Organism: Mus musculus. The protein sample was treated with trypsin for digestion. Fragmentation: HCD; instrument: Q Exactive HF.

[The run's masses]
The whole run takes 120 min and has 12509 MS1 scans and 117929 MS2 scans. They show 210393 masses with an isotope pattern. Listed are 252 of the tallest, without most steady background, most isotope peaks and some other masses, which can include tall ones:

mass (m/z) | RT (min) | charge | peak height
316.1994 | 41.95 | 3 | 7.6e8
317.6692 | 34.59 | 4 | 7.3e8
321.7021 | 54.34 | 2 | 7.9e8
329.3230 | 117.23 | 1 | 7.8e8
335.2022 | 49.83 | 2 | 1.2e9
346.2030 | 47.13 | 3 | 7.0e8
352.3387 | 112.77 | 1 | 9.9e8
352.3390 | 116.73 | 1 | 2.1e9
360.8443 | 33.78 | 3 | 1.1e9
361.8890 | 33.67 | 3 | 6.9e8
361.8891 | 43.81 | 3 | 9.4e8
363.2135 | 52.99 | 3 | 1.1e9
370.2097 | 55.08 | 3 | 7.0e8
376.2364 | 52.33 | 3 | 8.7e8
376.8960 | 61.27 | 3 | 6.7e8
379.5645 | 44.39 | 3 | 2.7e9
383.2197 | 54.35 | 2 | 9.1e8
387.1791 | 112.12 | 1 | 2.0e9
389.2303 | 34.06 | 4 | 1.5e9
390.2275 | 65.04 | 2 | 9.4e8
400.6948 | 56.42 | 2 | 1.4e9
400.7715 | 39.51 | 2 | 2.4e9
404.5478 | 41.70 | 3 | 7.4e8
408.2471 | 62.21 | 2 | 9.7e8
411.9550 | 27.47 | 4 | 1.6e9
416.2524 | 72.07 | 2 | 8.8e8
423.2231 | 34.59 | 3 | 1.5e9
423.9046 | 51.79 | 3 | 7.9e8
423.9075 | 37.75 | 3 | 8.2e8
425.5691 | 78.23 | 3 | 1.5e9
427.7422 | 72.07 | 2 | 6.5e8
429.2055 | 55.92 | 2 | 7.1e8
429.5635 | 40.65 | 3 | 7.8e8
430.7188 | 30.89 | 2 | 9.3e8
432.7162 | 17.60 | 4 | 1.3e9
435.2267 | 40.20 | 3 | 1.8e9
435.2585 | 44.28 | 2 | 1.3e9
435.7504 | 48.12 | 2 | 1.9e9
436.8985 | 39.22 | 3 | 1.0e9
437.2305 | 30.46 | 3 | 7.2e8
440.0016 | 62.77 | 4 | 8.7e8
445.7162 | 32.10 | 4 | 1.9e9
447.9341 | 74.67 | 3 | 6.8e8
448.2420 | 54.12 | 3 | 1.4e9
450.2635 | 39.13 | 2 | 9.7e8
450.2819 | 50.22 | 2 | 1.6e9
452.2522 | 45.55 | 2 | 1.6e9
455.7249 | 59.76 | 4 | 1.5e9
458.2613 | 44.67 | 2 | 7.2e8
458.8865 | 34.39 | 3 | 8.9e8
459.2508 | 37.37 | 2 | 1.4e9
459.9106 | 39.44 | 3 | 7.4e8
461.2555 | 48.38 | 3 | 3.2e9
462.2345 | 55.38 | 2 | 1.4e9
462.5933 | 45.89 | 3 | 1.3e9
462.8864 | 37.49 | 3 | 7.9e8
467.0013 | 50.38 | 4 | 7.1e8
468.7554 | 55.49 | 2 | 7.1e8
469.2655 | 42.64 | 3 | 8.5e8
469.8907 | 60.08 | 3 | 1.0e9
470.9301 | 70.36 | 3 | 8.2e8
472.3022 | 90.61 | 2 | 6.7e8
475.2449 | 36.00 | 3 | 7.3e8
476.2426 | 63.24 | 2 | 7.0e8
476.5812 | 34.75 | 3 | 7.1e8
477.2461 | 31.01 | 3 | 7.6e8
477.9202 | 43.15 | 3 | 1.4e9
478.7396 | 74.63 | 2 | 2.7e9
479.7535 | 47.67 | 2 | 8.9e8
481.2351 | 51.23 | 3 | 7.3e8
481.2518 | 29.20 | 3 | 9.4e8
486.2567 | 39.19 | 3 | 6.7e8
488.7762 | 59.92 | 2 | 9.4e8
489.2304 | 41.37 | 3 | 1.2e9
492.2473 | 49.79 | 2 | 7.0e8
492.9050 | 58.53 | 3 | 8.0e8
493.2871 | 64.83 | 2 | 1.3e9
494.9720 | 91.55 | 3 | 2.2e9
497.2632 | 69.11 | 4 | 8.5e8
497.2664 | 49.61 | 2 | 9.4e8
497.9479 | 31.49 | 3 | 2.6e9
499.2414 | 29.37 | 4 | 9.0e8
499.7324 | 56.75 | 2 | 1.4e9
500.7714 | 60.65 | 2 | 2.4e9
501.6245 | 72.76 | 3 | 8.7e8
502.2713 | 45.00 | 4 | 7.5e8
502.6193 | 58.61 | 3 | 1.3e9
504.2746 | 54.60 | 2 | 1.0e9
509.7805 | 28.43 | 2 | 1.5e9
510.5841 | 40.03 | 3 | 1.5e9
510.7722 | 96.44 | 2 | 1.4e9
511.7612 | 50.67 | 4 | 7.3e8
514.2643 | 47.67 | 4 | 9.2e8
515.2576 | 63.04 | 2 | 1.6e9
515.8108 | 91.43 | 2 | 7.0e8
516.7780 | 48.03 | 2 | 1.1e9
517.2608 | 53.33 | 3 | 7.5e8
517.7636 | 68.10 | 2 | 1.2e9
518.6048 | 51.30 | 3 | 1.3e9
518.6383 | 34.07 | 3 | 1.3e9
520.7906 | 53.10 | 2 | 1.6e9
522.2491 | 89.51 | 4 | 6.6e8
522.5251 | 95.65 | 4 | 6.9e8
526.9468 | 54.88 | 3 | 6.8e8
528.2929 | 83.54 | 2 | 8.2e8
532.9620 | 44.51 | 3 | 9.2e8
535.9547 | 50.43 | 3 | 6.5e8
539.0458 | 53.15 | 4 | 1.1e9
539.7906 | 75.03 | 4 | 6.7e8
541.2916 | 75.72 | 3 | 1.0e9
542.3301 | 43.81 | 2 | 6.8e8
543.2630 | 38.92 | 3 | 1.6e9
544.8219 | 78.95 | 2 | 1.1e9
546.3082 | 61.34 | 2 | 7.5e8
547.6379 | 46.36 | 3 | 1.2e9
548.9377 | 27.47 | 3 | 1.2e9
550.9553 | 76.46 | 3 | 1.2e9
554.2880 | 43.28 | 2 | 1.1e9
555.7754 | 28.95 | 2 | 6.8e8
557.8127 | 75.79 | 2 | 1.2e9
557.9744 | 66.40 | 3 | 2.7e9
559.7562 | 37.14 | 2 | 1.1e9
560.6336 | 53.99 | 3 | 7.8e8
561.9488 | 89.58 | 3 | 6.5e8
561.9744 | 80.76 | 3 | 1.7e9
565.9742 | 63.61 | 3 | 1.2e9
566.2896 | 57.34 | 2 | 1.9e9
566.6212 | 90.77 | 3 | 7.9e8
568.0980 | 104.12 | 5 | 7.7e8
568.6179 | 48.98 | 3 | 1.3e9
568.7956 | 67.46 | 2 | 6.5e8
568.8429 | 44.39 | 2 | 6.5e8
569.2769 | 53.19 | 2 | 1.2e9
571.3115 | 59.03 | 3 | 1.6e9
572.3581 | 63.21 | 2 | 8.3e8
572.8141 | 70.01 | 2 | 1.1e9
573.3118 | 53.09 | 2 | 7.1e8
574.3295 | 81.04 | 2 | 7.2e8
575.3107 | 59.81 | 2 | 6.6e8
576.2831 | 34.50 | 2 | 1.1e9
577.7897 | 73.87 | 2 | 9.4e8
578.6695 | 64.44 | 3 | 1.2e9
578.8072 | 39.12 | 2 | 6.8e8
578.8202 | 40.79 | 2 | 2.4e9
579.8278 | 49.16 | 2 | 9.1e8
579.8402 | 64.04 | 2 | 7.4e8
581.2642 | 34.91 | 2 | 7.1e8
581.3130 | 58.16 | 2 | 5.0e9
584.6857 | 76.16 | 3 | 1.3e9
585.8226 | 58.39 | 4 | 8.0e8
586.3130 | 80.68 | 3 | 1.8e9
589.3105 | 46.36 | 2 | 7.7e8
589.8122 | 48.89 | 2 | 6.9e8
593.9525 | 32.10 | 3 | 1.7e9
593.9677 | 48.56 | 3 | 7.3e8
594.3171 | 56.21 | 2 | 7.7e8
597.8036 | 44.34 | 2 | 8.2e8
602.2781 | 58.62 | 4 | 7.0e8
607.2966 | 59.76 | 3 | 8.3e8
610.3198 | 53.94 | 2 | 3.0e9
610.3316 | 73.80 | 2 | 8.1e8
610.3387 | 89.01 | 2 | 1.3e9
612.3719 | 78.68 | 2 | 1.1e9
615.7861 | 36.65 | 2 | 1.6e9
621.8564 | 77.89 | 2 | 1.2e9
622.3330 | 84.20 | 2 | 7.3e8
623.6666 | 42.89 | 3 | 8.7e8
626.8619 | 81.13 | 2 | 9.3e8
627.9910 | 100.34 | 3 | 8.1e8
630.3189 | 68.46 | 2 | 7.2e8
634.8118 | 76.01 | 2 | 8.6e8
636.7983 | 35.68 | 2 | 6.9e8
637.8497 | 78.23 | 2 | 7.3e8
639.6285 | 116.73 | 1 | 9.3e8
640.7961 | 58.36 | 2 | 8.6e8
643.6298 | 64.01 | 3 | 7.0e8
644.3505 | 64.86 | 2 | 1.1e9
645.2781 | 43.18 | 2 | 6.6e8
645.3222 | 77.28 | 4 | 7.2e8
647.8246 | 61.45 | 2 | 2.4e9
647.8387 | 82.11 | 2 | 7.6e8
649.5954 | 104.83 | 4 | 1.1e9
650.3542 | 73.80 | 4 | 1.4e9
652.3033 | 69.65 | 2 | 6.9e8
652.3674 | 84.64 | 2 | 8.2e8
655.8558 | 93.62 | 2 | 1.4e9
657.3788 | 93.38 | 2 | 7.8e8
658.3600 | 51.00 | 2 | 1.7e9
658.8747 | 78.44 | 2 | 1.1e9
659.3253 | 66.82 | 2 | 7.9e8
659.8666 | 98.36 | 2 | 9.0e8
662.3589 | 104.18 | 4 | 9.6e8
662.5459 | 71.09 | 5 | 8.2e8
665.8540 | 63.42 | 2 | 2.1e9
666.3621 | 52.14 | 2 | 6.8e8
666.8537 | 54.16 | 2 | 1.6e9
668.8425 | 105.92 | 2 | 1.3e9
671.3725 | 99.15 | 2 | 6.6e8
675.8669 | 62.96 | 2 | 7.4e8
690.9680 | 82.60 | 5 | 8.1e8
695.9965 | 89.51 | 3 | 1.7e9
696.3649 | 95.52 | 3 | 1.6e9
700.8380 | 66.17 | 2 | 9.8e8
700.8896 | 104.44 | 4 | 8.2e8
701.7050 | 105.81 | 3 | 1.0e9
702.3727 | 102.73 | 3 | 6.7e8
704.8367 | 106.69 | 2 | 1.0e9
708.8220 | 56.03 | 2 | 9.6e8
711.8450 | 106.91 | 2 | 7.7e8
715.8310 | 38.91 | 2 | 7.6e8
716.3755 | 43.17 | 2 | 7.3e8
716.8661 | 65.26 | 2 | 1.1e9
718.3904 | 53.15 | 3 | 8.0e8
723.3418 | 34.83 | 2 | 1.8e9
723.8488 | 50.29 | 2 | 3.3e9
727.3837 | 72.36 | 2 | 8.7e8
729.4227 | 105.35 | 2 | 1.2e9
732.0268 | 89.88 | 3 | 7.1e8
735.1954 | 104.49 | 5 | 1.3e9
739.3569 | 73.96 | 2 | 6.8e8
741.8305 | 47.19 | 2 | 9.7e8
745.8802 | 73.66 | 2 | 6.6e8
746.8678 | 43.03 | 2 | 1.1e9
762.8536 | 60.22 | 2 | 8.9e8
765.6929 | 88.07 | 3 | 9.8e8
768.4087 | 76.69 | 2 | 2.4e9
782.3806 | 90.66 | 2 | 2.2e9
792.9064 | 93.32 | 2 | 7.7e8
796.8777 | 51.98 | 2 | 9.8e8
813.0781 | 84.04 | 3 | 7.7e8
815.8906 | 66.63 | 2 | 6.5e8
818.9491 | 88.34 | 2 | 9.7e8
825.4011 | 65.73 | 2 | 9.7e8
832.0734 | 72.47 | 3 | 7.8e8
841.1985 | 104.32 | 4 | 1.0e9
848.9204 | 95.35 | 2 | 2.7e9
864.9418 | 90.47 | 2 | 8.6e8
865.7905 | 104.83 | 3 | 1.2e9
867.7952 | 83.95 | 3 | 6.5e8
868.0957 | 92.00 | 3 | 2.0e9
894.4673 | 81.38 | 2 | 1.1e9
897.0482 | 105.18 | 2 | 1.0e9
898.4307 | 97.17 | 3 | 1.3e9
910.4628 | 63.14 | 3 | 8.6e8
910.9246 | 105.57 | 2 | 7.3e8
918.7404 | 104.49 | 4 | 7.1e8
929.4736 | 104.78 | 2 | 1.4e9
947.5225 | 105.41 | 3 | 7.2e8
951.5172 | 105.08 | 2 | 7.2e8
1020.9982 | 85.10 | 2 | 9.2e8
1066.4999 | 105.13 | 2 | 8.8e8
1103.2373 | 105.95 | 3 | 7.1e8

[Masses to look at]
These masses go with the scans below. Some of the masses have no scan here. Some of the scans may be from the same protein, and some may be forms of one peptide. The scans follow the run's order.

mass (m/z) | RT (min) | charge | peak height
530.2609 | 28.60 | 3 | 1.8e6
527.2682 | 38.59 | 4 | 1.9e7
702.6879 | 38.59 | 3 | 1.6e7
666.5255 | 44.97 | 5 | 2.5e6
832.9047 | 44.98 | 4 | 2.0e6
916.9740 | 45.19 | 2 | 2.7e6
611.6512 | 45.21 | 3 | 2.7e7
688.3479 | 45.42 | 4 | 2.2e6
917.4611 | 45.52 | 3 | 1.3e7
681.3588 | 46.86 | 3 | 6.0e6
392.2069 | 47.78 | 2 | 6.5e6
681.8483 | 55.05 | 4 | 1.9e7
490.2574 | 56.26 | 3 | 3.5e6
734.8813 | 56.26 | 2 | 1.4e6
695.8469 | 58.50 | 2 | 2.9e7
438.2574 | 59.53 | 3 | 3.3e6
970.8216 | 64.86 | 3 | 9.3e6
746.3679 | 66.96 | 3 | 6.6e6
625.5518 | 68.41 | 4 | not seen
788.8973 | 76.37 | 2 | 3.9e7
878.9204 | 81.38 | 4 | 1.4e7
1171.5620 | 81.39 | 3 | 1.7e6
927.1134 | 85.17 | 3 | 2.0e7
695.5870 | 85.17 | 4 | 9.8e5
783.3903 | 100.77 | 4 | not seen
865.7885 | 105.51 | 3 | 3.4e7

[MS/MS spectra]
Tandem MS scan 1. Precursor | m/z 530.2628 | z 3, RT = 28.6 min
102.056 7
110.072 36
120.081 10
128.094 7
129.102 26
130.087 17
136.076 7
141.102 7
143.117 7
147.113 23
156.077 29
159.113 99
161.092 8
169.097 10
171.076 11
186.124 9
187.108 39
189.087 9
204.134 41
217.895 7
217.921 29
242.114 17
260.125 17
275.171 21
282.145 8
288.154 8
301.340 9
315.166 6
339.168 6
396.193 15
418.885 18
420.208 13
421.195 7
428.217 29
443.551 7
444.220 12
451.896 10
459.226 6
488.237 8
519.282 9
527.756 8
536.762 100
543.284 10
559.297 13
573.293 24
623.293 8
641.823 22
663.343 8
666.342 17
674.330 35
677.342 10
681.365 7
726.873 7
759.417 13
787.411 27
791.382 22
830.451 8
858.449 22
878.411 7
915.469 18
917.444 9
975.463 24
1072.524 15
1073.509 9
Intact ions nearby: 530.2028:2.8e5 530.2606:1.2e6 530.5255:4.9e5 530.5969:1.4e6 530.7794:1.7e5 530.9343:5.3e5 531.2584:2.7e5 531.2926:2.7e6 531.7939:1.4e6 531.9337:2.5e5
Assignment: SVTSAAPPSPATTHQH
ID confidence: high, 99%
Annotated peaks: 110.072: imm H; 156.077: y1; 159.113: a2; 161.092: int TS-28; 169.097: b2-18; 171.076: int TS-18; 187.108: b2; 189.087: int TS; 242.114: int TSA-18; 260.125: int TSA; 282.145: int PPS; 288.154: b3; 396.193: y7^2+; 421.195: y3; 428.217: b5-18; 488.237: y9^2+; 527.756: y10-18^2+; 536.762: y10^2+; 623.293: y5; 791.382: y7; 878.411: y8; 975.463: y9; 1072.524: y10

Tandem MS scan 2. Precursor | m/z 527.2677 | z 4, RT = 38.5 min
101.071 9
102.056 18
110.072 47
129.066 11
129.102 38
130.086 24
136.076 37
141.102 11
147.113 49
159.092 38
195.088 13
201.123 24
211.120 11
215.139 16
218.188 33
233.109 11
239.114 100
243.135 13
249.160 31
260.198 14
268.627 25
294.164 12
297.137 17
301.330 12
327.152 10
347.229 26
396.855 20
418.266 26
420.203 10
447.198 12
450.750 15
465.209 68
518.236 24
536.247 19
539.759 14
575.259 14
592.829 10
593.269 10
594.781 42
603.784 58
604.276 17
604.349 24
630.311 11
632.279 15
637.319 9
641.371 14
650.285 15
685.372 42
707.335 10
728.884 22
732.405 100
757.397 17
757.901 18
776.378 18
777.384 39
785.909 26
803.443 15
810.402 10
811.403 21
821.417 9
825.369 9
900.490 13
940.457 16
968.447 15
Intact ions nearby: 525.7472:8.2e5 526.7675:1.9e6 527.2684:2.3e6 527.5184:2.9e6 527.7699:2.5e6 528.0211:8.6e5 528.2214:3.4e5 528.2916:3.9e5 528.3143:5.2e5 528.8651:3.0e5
Assignment: HTPEAGGSGQRQPAGAWASIK
ID confidence: high, 99%
Annotated peaks: 101.071: imm Q; 102.056: imm E; 110.072: imm H; 129.066: int AG; 129.102: y1-18; 130.086: y1-17; 147.113: y1; 159.092: imm W; 201.123: y4-17^2+; 211.120: a2; 233.109: b4^2+; 239.114: b2; 260.198: y2; 268.627: b5^2+; 294.164: y5-17^2+; 297.137: b6^2+; 347.229: y3; 418.266: y4; 447.198: b4-18; 450.750: y9^2+; 465.209: b4; 518.236: b5-18; 536.247: b5; 539.759: b11^2+; 575.259: b6-18; 592.829: y11^2+; 593.269: b6; 594.781: b12-18^2+; 603.784: b12^2+; 604.349: y5; 632.279: b7-18; 650.285: b7; 685.372: y13^2+; 707.335: b15-18^2+; 728.884: y14^2+; 732.405: y7; 757.397: y15^2+; 757.901: y15^2+ 13C; 785.909: y16^2+; 803.443: y8; 821.417: y17^2+; 900.490: y9

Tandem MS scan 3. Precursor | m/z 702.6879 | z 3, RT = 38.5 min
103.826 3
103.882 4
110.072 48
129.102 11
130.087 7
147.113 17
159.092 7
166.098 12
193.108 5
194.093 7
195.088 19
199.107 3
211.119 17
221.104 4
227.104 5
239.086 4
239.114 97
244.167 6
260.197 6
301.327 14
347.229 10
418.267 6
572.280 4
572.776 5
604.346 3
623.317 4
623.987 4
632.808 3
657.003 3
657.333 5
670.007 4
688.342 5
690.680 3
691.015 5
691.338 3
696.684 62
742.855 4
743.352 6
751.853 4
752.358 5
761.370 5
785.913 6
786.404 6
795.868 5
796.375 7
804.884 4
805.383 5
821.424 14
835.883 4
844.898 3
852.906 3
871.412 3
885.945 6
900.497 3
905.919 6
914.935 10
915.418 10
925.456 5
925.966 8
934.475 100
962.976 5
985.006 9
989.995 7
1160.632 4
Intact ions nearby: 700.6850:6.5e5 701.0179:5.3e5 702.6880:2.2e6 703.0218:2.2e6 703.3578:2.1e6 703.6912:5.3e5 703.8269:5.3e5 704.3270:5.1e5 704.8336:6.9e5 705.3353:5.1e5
The same neutral mass as scan 2, in a different charge state and at about the same time. The peaks in common include that scan's y1, y2, y3, y4, y5, y9, y16^2+ and y17^2+.
Assignment: HTPEAGGSGQRQPAGAWASIK
ID confidence: high, 99%
Annotated peaks: 110.072: imm H; 129.102: y1-18; 130.087: y1-17; 147.113: y1; 159.092: imm W; 199.107: int TP; 211.119: a2; 221.104: b2-18; 227.104: int PE; 239.114: b2; 260.197: y2; 347.229: y3; 418.267: y4; 604.346: y5; 623.317: y19^3+; 657.003: y20^3+; 657.333: y20^3+ 13C; 696.684: p-18^3+; 742.855: b16-18^2+; 743.352: b16-17^2+; 751.853: b16^2+; 752.358: b16^2+ 13C; 785.913: y16^2+; 821.424: y17^2+; 844.898: b17^2+; 871.412: b18-18^2+; 885.945: y18^2+; 900.497: y9; 914.935: b19-18^2+; 915.418: b19-17^2+; 925.966: y19-17^2+; 934.475: y19^2+; 985.006: y20^2+

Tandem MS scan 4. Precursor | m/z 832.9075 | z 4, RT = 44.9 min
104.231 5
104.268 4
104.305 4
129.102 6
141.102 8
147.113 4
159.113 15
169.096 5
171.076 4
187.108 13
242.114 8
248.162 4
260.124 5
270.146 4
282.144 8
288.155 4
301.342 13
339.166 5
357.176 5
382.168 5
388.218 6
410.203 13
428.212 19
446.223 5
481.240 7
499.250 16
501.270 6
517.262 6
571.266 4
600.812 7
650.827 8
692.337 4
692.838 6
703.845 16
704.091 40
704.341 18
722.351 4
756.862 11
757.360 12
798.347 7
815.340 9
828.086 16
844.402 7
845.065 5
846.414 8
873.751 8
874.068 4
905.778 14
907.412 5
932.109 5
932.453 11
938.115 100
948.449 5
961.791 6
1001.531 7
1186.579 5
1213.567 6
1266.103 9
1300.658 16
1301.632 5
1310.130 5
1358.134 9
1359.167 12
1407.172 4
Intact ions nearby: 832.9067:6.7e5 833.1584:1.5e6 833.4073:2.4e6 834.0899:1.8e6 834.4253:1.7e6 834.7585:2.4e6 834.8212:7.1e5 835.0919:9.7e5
Compared with scan 1, the neutral mass is about 1739.83 Da heavier. Recurring here: that scan's b2 and b3. Moved by the same mass, divided by the ion's charge: that scan's y7^2+ to 1266.103 (y24^2+ here), y9^2+ to 1358.134 (y26^2+ here).
Assignment: SVTSAAPPSPATTHQHSLEEPSN(+0.98)GIRESAPSGK
ID confidence: fairly high, 85%
Annotated peaks: 129.102: y1-18; 147.113: y1; 159.113: a2; 169.096: b2-18; 187.108: b2; 242.114: int PSG; 260.124: int TSA; 270.146: b3-18; 282.144: int PPS; 288.155: b3; 357.176: b4-18; 388.218: y4; 428.212: b5-18; 446.223: b5; 499.250: b6-18; 501.270: y10^2+; 517.262: b6; 650.827: y13^2+; 844.402: y24^3+; 905.778: y26^3+; 938.115: y27^3+; 948.449: y18^2+; 961.791: y28^3+; 1001.531: y10; 1186.579: y12-17; 1266.103: y24^2+; 1300.658: y13; 1358.134: y26^2+

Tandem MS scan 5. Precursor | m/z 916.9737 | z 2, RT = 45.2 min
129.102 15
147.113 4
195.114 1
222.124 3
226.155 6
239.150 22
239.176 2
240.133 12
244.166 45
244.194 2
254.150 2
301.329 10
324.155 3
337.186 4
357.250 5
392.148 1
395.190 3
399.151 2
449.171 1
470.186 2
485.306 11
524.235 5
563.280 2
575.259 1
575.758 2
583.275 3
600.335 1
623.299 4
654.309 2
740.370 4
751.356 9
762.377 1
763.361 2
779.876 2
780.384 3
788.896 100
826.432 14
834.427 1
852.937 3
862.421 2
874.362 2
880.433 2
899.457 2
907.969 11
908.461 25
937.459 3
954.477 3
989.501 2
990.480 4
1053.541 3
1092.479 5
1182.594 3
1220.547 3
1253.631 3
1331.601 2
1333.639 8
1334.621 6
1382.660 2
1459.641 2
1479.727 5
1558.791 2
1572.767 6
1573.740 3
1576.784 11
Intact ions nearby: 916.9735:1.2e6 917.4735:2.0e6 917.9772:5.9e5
Assignment: QKPPEAEVQPEDGALPK
ID confidence: high, 99%
Annotated peaks: 129.102: y1-18; 147.113: y1; 195.114: int PP; 226.155: y2-18; 239.150: b2-18; 240.133: b2-17; 244.166: y2; 324.155: int PPE; 337.186: b3-17; 357.250: y3; 395.190: int PPEA; 399.151: int PEDG; 470.186: int QPED; 485.306: y5; 524.235: int PPEAE; 563.280: b5-17; 600.335: y6; 623.299: int PPEAEV; 654.309: int PEAEVQ; 740.370: y14^2+; 762.377: b7-18; 763.361: b7-17; 779.876: y15-18^2+; 780.384: b7; 788.896: y15^2+; 826.432: y8; 852.937: y16^2+; 862.421: b8-17; 907.969: p-18^2+; 908.461: p-17^2+; 937.459: y9-17; 954.477: y9; 989.501: b9-18; 990.480: b9-17; 1053.541: y10; 1182.594: y11; 1253.631: y12; 1331.601: b12-17; 1382.660: y13; 1459.641: b14-17; 1479.727: y14; 1558.791: y15-18; 1572.767: b15-17; 1576.784: y15

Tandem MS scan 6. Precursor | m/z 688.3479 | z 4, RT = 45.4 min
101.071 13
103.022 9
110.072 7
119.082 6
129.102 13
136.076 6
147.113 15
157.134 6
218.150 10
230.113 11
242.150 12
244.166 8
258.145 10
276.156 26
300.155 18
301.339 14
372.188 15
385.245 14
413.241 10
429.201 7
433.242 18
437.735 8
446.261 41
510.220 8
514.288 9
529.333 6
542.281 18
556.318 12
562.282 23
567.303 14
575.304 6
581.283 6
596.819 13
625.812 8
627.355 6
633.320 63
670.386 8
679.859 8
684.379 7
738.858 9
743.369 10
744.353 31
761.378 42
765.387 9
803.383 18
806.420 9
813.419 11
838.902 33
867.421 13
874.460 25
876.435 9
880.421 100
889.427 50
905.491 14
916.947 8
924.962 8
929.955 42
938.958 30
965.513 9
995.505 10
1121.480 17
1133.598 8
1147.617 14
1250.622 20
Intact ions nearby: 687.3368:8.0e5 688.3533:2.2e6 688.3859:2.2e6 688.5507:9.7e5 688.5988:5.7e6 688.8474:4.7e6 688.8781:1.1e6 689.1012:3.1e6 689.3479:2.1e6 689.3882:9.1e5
Assignment: RALSQAGEATAGHPEEATVIQAESQAK
ID confidence: high, 99%
Annotated peaks: 101.071: imm Q; 110.072: imm H; 129.102: y1-18; 147.113: y1; 218.150: y2; 230.113: int TAG; 242.150: int IQ; 372.188: y7-18^2+; 385.245: int ATVI; 433.242: y4; 437.735: y8^2+; 556.318: b5; 562.282: y5; 625.812: b13^2+; 627.355: b6; 633.320: y6; 684.379: b7; 738.858: b15^2+; 743.369: y7-18; 744.353: y7-17; 761.378: y7; 803.383: b16^2+; 813.419: b8; 838.902: b17^2+; 874.460: y8; 880.421: b18-18^2+; 889.427: b18^2+; 924.962: y18-18^2+; 929.955: b19-18^2+; 938.958: b19^2+; 995.505: b20^2+; 1250.622: b13

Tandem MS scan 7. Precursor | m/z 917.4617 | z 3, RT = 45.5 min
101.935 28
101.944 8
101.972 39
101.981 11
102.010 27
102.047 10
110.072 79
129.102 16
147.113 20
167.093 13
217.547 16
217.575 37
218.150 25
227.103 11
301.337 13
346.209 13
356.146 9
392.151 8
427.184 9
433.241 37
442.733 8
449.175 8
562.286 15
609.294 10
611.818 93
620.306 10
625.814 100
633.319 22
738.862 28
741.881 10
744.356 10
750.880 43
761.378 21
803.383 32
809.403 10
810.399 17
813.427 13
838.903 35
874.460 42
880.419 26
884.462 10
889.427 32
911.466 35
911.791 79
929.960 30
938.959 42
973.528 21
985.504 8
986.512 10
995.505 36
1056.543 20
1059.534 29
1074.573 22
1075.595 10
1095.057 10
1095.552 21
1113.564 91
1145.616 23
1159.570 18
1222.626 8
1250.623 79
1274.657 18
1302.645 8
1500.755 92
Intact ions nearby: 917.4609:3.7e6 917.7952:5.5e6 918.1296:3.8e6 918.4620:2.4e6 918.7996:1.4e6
The same neutral mass as scan 6, in a different charge state and at about the same time. The peaks in common include scan 6's b20^2+, y1, y2, y4, y5, y6, y7 and y8.
Assignment: RALSQAGEATAGHPEEATVIQAESQAK
ID confidence: high, 99%
Annotated peaks: 110.072: imm H; 129.102: y1-18; 147.113: y1; 218.150: y2; 227.103: int PE; 346.209: y3; 356.146: int PEE; 427.184: int PEEA; 433.241: y4; 442.733: b9^2+; 562.286: y5; 625.814: b13^2+; 633.319: y6; 738.862: b15^2+; 741.881: y14-18^2+; 744.356: y7-17; 750.880: y14^2+; 761.378: y7; 803.383: b16^2+; 810.399: y15-18^2+; 813.427: b8; 838.903: b17^2+; 874.460: y8; 880.419: b18-18^2+; 884.462: b9; 889.427: b18^2+; 911.466: p-18^3+; 911.791: p-17^3+; 929.960: b19-18^2+; 938.959: b19^2+; 973.528: y9; 985.504: b10; 995.505: b20^2+; 1056.543: b11; 1059.534: b21^2+; 1074.573: y10; 1095.057: b22^2+; 1095.552: b12-18; 1113.564: b12; 1145.616: y11; 1159.570: b23^2+; 1222.626: a13; 1250.623: b13; 1274.657: y12; 1302.645: b26^2+; 1500.755: y14

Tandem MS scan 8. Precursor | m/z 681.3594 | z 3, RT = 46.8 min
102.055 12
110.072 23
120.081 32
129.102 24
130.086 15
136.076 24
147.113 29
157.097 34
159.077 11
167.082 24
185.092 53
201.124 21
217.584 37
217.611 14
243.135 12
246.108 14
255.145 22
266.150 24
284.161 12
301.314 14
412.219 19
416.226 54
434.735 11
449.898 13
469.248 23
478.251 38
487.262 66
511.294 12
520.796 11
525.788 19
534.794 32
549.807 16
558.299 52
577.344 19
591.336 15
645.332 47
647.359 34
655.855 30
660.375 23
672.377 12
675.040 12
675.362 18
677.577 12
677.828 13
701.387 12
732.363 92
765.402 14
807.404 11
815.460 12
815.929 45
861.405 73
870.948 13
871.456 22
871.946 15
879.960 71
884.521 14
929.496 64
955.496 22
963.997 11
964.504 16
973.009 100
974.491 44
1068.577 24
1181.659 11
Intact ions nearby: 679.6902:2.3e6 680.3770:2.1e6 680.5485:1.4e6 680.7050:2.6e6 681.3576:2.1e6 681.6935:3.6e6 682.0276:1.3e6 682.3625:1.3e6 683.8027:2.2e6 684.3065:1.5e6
Assignment: PSVQTQRASLLESSAAGSPR
ID confidence: high, 99%
Annotated peaks: 102.055: imm E; 157.097: a2; 159.077: int AS; 167.082: b2-18; 185.092: b2; 201.124: int SL; 243.135: int LE; 246.108: int SSA; 255.145: y2-17; 266.150: b3-18; 284.161: b3; 412.219: b4; 416.226: y4; 434.735: b8^2+; 469.248: y5-18; 478.251: b9^2+; 487.262: y5; 525.788: b10-18^2+; 534.794: b10^2+; 558.299: y6; 591.336: b11^2+; 645.332: y7; 655.855: b12^2+; 675.362: p-18^3+; 732.363: y8; 765.402: y15^2+; 815.929: y16^2+; 861.405: y9; 870.948: y17-18^2+; 871.456: y17-18^2+ 13C; 879.960: y17^2+; 929.496: y18^2+; 955.496: b9; 963.997: y19-18^2+; 964.504: y19-17^2+; 973.009: y19^2+; 974.491: y10; 1068.577: b10; 1181.659: b11

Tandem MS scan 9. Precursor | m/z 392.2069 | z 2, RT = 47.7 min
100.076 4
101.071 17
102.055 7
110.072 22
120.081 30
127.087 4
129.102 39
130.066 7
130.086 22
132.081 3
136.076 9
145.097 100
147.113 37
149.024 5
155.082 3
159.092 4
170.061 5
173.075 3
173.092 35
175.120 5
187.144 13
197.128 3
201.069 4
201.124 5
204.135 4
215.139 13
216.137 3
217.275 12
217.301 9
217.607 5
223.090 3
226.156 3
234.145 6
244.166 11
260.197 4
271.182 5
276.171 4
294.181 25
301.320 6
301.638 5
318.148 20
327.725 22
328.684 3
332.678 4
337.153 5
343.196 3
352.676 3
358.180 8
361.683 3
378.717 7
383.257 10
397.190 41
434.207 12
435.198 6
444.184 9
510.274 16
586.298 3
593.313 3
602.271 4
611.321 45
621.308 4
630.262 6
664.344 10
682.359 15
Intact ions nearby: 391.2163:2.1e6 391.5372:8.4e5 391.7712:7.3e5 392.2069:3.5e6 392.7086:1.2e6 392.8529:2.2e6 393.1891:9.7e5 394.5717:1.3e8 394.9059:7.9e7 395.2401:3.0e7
Assignment: TATLCFK
ID confidence: high, 99%
Annotated peaks: 120.081: imm F; 129.102: y1-18; 130.086: y1-17; 145.097: a2; 147.113: y1; 155.082: b2-18; 173.092: b2; 187.144: int TL-28; 197.128: int TL-18; 215.139: int TL; 276.171: y2-18; 294.181: y2; 318.148: int TLC; 332.678: y6-18^2+; 397.190: y3; 510.274: y4; 593.313: y5-18; 611.321: y5; 664.344: y6-18; 682.359: y6

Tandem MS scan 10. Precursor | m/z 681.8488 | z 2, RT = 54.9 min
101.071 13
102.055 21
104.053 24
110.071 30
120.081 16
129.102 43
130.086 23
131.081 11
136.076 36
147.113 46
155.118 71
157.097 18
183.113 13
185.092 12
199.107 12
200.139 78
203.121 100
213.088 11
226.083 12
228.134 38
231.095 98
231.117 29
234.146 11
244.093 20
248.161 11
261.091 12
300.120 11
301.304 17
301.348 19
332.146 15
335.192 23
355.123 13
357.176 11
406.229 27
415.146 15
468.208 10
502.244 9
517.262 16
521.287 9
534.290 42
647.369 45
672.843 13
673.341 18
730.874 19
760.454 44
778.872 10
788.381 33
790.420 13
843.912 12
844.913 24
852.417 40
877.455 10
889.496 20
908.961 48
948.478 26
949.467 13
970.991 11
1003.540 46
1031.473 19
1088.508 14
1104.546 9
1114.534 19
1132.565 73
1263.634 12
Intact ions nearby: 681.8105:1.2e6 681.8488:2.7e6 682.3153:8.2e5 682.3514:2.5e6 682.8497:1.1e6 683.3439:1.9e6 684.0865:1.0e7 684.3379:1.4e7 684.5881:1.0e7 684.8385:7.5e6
Assignment: VMENELIQASTK
ID confidence: high, 99%
Annotated peaks: 101.071: imm Q; 102.055: imm E; 104.053: imm M; 129.102: y1-18; 130.086: y1-17; 147.113: y1; 203.121: a2; 231.117: b2; 248.161: y2; 335.192: y3; 357.176: int NEL; 406.229: y4; 517.262: y5-17; 534.290: y5; 647.369: y6; 672.843: p-18^2+; 673.341: p-17^2+; 760.454: y7; 889.496: y8; 1003.540: y9; 1263.634: y11

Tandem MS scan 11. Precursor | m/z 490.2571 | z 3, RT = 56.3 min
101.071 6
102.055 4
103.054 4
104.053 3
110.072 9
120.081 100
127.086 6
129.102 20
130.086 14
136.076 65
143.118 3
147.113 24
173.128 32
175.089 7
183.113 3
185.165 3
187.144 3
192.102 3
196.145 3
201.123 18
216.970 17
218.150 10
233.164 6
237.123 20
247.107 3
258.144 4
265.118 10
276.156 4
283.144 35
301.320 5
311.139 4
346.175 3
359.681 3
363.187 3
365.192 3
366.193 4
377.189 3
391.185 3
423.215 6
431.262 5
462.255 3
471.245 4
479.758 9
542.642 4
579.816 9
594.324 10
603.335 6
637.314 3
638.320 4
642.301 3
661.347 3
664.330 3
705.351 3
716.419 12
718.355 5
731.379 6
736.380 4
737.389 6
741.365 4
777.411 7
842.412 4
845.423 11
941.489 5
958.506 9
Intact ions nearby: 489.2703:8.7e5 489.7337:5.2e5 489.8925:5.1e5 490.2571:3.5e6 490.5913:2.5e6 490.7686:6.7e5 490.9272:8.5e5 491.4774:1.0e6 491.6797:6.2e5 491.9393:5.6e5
Assignment: FYTVINHYNVAK
ID confidence: high, 99%
Annotated peaks: 110.072: imm H; 120.081: imm F; 129.102: y1-18; 130.086: y1-17; 136.076: imm Y; 147.113: y1; 201.123: y2-17; 218.150: y2; 237.123: int YT-28; 247.107: int YT-18; 265.118: int YT; 283.144: a2; 311.139: b2; 365.192: int INH; 366.193: y6^2+; 423.215: y7^2+; 431.262: y4; 471.245: y8-17^2+; 479.758: y8^2+; 579.816: y10^2+; 594.324: y5; 661.347: y11^2+; 731.379: y6; 845.423: y7; 941.489: y8-17; 958.506: y8

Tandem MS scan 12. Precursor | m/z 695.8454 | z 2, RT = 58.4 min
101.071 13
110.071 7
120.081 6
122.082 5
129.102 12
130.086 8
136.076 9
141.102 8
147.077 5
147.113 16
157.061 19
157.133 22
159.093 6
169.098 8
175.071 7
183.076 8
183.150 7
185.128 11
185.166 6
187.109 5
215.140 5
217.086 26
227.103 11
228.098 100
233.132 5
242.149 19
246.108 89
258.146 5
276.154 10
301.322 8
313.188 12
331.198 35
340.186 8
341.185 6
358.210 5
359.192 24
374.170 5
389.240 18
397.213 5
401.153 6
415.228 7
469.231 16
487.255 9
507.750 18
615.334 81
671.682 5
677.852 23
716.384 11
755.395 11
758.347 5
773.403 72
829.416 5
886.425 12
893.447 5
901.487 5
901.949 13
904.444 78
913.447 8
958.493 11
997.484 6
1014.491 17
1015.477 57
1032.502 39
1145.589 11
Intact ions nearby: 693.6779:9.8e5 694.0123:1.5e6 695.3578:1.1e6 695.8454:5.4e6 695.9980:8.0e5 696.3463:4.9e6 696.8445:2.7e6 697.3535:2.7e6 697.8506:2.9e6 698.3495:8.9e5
Assignment: SSAIQMGTPELEK
ID confidence: high, 99%
Annotated peaks: 101.071: imm Q; 129.102: y1-18; 130.086: y1-17; 147.077: a2; 147.113: y1; 157.061: b2-18; 157.133: int AI-28; 175.071: b2; 185.128: int AI; 227.103: int PE; 228.098: b3-18; 242.149: int IQ; 246.108: b3; 258.146: y2-18; 276.154: y2; 313.188: int AIQ; 331.198: a4; 340.186: int PEL; 341.185: b4-18; 359.192: b4; 389.240: y3; 469.231: int PELE; 487.255: b5; 507.750: y9-18^2+; 615.334: y5; 716.384: y6; 755.395: y7-18; 758.347: b8-18; 773.403: y7; 886.425: y8-18; 904.444: y8; 1014.491: y9-18; 1015.477: y9-17; 1032.502: y9; 1145.589: y10

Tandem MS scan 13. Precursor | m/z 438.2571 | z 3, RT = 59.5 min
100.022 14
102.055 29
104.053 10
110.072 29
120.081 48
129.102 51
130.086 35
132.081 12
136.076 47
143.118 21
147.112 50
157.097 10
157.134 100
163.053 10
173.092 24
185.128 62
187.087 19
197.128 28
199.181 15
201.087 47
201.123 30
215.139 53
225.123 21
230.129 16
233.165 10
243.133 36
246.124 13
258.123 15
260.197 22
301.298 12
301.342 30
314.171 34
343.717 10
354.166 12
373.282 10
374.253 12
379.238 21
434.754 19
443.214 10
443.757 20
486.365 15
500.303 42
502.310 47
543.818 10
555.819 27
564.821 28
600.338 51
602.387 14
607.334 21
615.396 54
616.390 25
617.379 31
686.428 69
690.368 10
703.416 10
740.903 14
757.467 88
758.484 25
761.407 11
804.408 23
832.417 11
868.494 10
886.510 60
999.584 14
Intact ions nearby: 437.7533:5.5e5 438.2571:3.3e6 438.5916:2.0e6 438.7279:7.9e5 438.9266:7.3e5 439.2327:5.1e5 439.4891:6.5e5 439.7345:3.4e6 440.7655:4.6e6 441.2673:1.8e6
Assignment: LAELEAALQRAK
ID confidence: high, 99%
Annotated peaks: 102.055: imm E; 129.102: y1-18; 130.086: y1-17; 147.112: y1; 157.134: a2; 173.092: int AE-28; 185.128: b2; 201.087: int AE; 201.123: y2-17; 215.139: int EL-28; 225.123: int EL-18; 243.133: int EL; 314.171: b3; 343.717: y6^2+; 374.253: y3; 379.238: y7^2+; 434.754: y8-18^2+; 443.214: int AELE; 443.757: y8^2+; 500.303: y9^2+; 502.310: y4; 555.819: y10-18^2+; 564.821: y10^2+; 600.338: y11^2+; 615.396: y5; 686.428: y6; 757.467: y7; 868.494: y8-18; 886.510: y8; 999.584: y9

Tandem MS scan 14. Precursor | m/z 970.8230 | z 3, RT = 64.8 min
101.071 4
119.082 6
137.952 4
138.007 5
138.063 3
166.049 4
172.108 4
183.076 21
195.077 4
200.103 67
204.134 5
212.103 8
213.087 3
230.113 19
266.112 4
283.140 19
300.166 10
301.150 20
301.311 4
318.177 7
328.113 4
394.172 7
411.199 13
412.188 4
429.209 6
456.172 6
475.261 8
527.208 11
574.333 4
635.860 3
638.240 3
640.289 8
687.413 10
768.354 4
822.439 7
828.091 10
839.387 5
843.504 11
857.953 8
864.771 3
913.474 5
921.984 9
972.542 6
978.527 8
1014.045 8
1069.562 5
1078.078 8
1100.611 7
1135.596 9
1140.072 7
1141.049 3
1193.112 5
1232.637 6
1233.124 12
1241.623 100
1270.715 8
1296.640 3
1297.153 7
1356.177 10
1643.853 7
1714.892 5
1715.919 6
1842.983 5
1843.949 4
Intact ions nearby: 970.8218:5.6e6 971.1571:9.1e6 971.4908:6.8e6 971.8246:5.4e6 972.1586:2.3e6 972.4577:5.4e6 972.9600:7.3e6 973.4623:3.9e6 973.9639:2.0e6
Assignment: AQTQPDDQAIQAGSTQGLQEGVLVRDGK
ID confidence: high, 99%
Annotated peaks: 101.071: imm Q; 172.108: a2; 183.076: b2-17; 200.103: b2; 204.134: y2; 212.103: int QT-18; 213.087: int PD; 230.113: int QT; 283.140: b3-18; 301.150: b3; 328.113: int PDD; 411.199: b4-18; 412.188: b4-17; 429.209: b4; 456.172: int QPDD; 475.261: y4; 527.208: int PDDQA; 574.333: y5; 635.860: y12^2+; 640.289: int PDDQAI; 687.413: y6; 822.439: y16^2+; 843.504: y8; 857.953: y17^2+; 913.474: y18-17^2+; 921.984: y18^2+; 972.542: y9; 978.527: y19^2+; 1014.045: y20^2+; 1069.562: y21-17^2+; 1078.078: y21^2+; 1100.611: y10; 1135.596: y22^2+; 1193.112: y23^2+; 1232.637: y24-18^2+; 1233.124: y24-17^2+; 1241.623: y24^2+; 1270.715: y12; 1296.640: b25^2+; 1297.153: y25-17^2+; 1356.177: y26^2+; 1643.853: y16; 1714.892: y17; 1842.983: y18

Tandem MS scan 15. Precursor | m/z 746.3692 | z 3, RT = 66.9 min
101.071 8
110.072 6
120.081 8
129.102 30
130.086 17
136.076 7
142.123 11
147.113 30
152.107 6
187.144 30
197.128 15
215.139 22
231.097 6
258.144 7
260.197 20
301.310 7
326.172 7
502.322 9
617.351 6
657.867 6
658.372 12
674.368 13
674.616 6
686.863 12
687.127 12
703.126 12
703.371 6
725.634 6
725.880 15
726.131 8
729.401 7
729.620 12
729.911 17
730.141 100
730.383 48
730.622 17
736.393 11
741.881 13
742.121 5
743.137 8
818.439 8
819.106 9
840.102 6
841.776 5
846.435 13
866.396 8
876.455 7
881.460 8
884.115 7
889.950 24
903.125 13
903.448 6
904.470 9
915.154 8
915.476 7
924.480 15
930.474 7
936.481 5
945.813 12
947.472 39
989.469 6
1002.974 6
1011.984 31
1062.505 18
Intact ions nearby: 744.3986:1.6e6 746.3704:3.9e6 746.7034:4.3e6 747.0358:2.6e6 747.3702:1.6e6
Assignment: LTEDSGYVRVQGEADDLEIK
ID confidence: high, 99%
Annotated peaks: 101.071: imm Q; 129.102: y1-18; 130.086: y1-17; 136.076: imm Y; 147.113: y1; 187.144: a2; 197.128: b2-18; 215.139: b2; 260.197: y2; 326.172: b3-18; 502.322: y4; 617.351: y5; 686.863: y12^2+; 736.393: y13^2+; 846.435: y15^2+; 889.950: y16^2+; 947.472: y17^2+; 989.469: y9; 1002.974: y18-18^2+; 1011.984: y18^2+; 1062.505: y19^2+

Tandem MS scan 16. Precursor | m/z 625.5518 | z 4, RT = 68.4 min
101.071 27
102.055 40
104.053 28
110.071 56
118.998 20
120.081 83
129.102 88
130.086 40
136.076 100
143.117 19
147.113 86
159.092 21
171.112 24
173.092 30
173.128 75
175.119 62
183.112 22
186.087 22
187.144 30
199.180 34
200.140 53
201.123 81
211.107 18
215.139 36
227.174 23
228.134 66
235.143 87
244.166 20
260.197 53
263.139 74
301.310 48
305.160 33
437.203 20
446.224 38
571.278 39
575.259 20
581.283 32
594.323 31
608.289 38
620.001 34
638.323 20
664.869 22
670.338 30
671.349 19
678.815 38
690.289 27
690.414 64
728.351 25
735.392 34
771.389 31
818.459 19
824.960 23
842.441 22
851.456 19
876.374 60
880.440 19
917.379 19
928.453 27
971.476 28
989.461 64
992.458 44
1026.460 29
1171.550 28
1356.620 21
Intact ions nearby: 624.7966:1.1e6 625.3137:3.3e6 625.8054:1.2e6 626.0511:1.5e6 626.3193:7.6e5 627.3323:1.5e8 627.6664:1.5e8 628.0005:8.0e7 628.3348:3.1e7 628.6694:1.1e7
Assignment: VTVDQAEEATVGQAEEATVGHTEK
ID confidence: fairly high, 90%
Annotated peaks: 101.071: imm Q; 102.055: imm E; 110.071: imm H; 129.102: y1-18; 130.086: y1-17; 147.113: y1; 173.128: a2; 183.112: b2-18; 201.123: b2; 571.278: y5; 670.338: y6; 678.815: y13^2+; 728.351: y14^2+; 771.389: y7; 842.441: y8; 971.476: y9; 1026.460: b10-18; 1171.550: y11; 1356.620: y13

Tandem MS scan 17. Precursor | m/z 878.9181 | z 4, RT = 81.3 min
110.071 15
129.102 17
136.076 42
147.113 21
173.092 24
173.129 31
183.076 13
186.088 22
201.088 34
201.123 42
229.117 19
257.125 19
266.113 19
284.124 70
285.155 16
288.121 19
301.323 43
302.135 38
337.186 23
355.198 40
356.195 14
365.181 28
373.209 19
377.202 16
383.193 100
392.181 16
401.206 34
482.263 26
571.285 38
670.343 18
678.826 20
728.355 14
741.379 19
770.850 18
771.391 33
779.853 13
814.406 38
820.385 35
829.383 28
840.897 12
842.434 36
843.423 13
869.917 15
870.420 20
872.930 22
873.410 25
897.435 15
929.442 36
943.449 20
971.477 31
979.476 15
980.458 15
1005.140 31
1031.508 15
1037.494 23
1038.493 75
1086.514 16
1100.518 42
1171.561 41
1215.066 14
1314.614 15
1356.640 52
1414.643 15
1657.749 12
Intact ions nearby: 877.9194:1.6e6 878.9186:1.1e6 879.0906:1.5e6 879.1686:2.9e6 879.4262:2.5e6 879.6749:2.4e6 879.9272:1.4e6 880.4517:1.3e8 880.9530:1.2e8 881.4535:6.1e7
Assignment: EATVVGQAEEATVDRAEEATVGQAEEATVGHTEK
ID confidence: high, 99%
Annotated peaks: 110.071: imm H; 129.102: y1-18; 147.113: y1; 173.092: a2; 173.129: int TV-28; 183.076: b2-18; 186.088: int GQ; 201.088: b2; 201.123: int TV; 257.125: int GQA; 284.124: b3-18; 285.155: int VGQ; 302.135: b3; 356.195: int VGQA; 373.209: a4; 377.202: y3; 383.193: b4-18; 401.206: b4; 482.263: b5-18; 571.285: y5; 670.343: y6; 678.826: y13^2+; 728.355: y14^2+; 771.391: y7; 814.406: b16^2+; 842.434: y8; 869.917: b17-18^2+; 870.420: b17-17^2+; 943.449: b18^2+; 971.477: y9; 1005.140: y29^3+; 1100.518: y10; 1171.561: y11; 1314.614: y25^2+; 1356.640: y13; 1414.643: y27^2+

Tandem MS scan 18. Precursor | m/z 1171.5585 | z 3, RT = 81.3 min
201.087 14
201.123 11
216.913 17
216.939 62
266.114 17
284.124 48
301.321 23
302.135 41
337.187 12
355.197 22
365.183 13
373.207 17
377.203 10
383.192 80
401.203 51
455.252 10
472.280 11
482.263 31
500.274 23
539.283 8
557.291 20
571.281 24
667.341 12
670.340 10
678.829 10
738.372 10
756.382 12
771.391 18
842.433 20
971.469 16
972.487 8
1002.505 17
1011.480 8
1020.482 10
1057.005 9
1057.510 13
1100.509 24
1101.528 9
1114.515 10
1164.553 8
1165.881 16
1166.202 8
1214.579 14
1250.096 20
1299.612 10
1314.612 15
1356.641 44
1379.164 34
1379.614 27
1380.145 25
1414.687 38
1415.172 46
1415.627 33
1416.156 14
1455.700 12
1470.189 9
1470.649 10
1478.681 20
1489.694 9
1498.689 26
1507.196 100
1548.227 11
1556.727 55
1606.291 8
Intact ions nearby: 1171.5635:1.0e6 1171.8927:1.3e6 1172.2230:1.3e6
The same neutral mass as scan 17, at another charge and at about the same time. The peaks in common include scan 17's y6, y7, y8, y9, y10, y13, y13^2+ and y25^2+.
Assignment: EATVVGQAEEATVDRAEEATVGQAEEATVGHTEK
ID confidence: high, 99%
Annotated peaks: 201.087: b2; 201.123: int TV; 284.124: b3-18; 302.135: b3; 373.207: a4; 377.203: y3; 383.192: b4-18; 401.203: b4; 482.263: b5-18; 500.274: b5; 539.283: b6-18; 557.291: b6; 571.281: y5; 667.341: b7-18; 670.340: y6; 678.829: y13^2+; 738.372: b8-18; 756.382: b8; 771.391: y7; 842.433: y8; 971.469: y9; 1020.482: b20-18^2+; 1057.005: y20^2+; 1057.510: y20^2+ 13C; 1100.509: y10; 1114.515: y21^2+; 1165.881: p-17^3+; 1214.579: y23^2+; 1250.096: y24^2+; 1299.612: y12; 1314.612: y25^2+; 1356.641: y13; 1379.164: y26^2+; 1414.687: y27^2+; 1455.700: y14; 1470.189: y28-17^2+; 1478.681: y28^2+; 1498.689: y29-17^2+; 1507.196: y29^2+; 1548.227: y30-17^2+; 1556.727: b15; 1606.291: y31^2+

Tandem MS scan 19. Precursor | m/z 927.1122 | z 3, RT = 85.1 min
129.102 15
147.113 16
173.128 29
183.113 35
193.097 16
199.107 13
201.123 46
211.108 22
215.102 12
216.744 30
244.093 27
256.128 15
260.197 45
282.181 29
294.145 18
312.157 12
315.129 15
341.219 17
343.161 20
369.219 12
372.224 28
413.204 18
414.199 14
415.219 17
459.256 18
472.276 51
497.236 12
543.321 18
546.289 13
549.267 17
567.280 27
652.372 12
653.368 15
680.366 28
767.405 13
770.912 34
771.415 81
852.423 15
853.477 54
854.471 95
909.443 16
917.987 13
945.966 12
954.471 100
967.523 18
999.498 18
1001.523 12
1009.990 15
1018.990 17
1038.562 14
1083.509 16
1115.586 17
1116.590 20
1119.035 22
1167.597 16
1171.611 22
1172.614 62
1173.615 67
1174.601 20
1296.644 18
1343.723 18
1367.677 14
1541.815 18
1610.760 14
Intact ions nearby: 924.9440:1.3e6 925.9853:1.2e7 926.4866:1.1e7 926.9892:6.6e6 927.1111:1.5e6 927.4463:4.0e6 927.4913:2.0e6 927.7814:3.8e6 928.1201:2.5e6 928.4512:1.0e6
Assignment: VTVDQAEEPTVDQAEEAISSHAPDLK
ID confidence: high, 99%
Annotated peaks: 129.102: y1-18; 147.113: y1; 173.128: a2; 183.113: b2-18; 201.123: b2; 260.197: y2; 282.181: b3-18; 315.129: int DQA; 343.161: int VDQ; 413.204: int PTVD; 414.199: int VDQA; 415.219: b4; 472.276: y4; 543.321: y5; 680.366: y6; 767.405: y7; 945.966: y18-17^2+; 954.471: y18^2+; 967.523: y9; 1009.990: y19-18^2+; 1018.990: y19^2+; 1038.562: y10; 1083.509: y20^2+; 1167.597: y11; 1296.644: y12; 1367.677: y13; 1610.760: y15

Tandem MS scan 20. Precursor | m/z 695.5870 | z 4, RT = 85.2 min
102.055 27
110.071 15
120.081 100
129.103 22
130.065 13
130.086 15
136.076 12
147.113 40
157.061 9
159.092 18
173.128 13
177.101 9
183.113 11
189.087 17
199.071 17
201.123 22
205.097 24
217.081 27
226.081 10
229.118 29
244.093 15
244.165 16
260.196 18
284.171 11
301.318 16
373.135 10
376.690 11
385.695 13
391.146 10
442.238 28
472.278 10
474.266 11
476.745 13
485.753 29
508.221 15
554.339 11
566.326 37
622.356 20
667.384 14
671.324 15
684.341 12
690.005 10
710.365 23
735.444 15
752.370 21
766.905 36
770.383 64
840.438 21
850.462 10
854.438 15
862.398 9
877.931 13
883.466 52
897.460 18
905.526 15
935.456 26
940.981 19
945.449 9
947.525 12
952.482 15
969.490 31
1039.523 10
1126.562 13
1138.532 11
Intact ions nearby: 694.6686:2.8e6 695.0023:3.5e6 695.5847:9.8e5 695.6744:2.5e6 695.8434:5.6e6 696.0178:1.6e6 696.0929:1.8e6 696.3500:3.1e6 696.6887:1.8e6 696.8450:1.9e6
Same neutral mass as scan 19, at another charge and at about the same time. Recurring here: that scan's b2, y1, y2 and y4.
Assignment: VTVDQAEEPTVDQAEEAISSHAPDLK
ID confidence: low, 60%
Annotated peaks: 102.055: imm E; 110.071: imm H; 129.103: y1-18; 130.086: y1-17; 147.113: y1; 173.128: a2; 183.113: b2-18; 201.123: b2; 260.196: y2; 472.278: y4; 684.341: y13^2+; 854.438: y8
Likely also present: FGSNFLSRDNPDLGTAFVK [z=3] - 205.097: b2; 622.356: y6; 735.444: y7; 850.462: y8; 947.525: y9; 1138.532: b10

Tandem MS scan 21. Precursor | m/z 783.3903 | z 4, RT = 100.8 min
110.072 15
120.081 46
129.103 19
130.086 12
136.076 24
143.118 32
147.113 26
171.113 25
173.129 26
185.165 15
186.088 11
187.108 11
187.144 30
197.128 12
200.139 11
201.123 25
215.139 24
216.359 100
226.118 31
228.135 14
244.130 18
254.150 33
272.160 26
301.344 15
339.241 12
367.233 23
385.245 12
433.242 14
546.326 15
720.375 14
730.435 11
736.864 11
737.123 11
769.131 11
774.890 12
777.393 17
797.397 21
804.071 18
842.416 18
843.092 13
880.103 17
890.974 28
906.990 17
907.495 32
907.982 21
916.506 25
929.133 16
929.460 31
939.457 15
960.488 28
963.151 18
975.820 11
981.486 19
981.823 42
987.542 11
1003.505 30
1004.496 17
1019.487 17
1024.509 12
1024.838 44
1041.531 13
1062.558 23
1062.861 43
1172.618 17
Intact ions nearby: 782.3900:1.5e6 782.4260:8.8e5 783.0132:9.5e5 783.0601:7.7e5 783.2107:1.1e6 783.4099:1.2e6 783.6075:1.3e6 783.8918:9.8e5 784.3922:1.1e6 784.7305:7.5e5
Assignment: VTVDQAEETTVGQAEEATVGQAGEAILSQAK
ID confidence: fairly high, 90%
Annotated peaks: 129.103: y1-18; 130.086: y1-17; 147.113: y1; 173.129: a2; 200.139: y2-18; 201.123: b2; 433.242: y4; 546.326: y5; 730.435: y7; 842.416: y17-18^2+; 916.506: y9; 987.542: y10; 1172.618: y12

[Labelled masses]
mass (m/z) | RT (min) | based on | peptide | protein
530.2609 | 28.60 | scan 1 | SVTSAAPPSPATTHQH | Akap5
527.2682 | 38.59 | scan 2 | HTPEAGGSGQRQPAGAWASIK | Akap5
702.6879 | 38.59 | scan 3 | HTPEAGGSGQRQPAGAWASIK | Akap5
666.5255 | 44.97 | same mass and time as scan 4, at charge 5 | SVTSAAPPSPATTHQHSLEEPSN(+0.98)GIRESAPSGK | Akap5
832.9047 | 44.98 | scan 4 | SVTSAAPPSPATTHQHSLEEPSN(+0.98)GIRESAPSGK | Akap5
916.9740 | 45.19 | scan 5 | QKPPEAEVQPEDGALPK | Akap5
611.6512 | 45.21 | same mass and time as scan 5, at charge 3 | QKPPEAEVQPEDGALPK | Akap5
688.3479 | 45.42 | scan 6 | RALSQAGEATAGHPEEATVIQAESQAK | Akap5
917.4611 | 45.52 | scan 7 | RALSQAGEATAGHPEEATVIQAESQAK | Akap5
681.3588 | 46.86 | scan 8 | PSVQTQRASLLESSAAGSPR | Akap5
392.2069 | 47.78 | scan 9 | TATLCFK | Akap5
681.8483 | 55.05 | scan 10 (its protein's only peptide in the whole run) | VMENELIQASTK | TCAIM (rests on one peptide)
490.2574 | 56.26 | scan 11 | FYTVINHYNVAK | Nsg1
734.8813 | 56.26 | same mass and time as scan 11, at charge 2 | FYTVINHYNVAK | Nsg1
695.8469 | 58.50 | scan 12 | SSAIQMGTPELEK | Akap5
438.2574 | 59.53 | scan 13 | LAELEAALQRAK | Krt8 (or a close relative)
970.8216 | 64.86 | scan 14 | AQTQPDDQAIQAGSTQGLQEGVLVRDGK | Akap5
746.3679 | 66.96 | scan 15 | LTEDSGYVRVQGEADDLEIK | Akap5
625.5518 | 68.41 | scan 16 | VTVDQAEEATVGQAEEATVGHTEK | Akap5
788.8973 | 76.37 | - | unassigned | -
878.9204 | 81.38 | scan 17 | EATVVGQAEEATVDRAEEATVGQAEEATVGHTEK | Akap5
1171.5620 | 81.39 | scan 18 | EATVVGQAEEATVDRAEEATVGQAEEATVGHTEK | Akap5
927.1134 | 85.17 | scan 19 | VTVDQAEEPTVDQAEEAISSHAPDLK | Akap5
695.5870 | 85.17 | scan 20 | VTVDQAEEPTVDQAEEAISSHAPDLK (uncertain) | Akap5, if the peptide is right
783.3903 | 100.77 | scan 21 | VTVDQAEETTVGQAEEATVGQAGEAILSQAK | Akap5
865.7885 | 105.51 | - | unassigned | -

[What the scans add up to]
- Scans 1, 2, 3, 4, 5, 6, 7, 8, 9, 12, 14, 15, 16, 17, 18, 19 and 21: 14 peptides of A-kinase anchor protein 5 (Akap5, D3YVF0). These scans cover residues 32-38, 61-81, 96-112, 138-185, 213-225, 234-286, 318-344, 394-458, 515-538 and 611-636 of its 745 residues. Scan 20 may belong here too.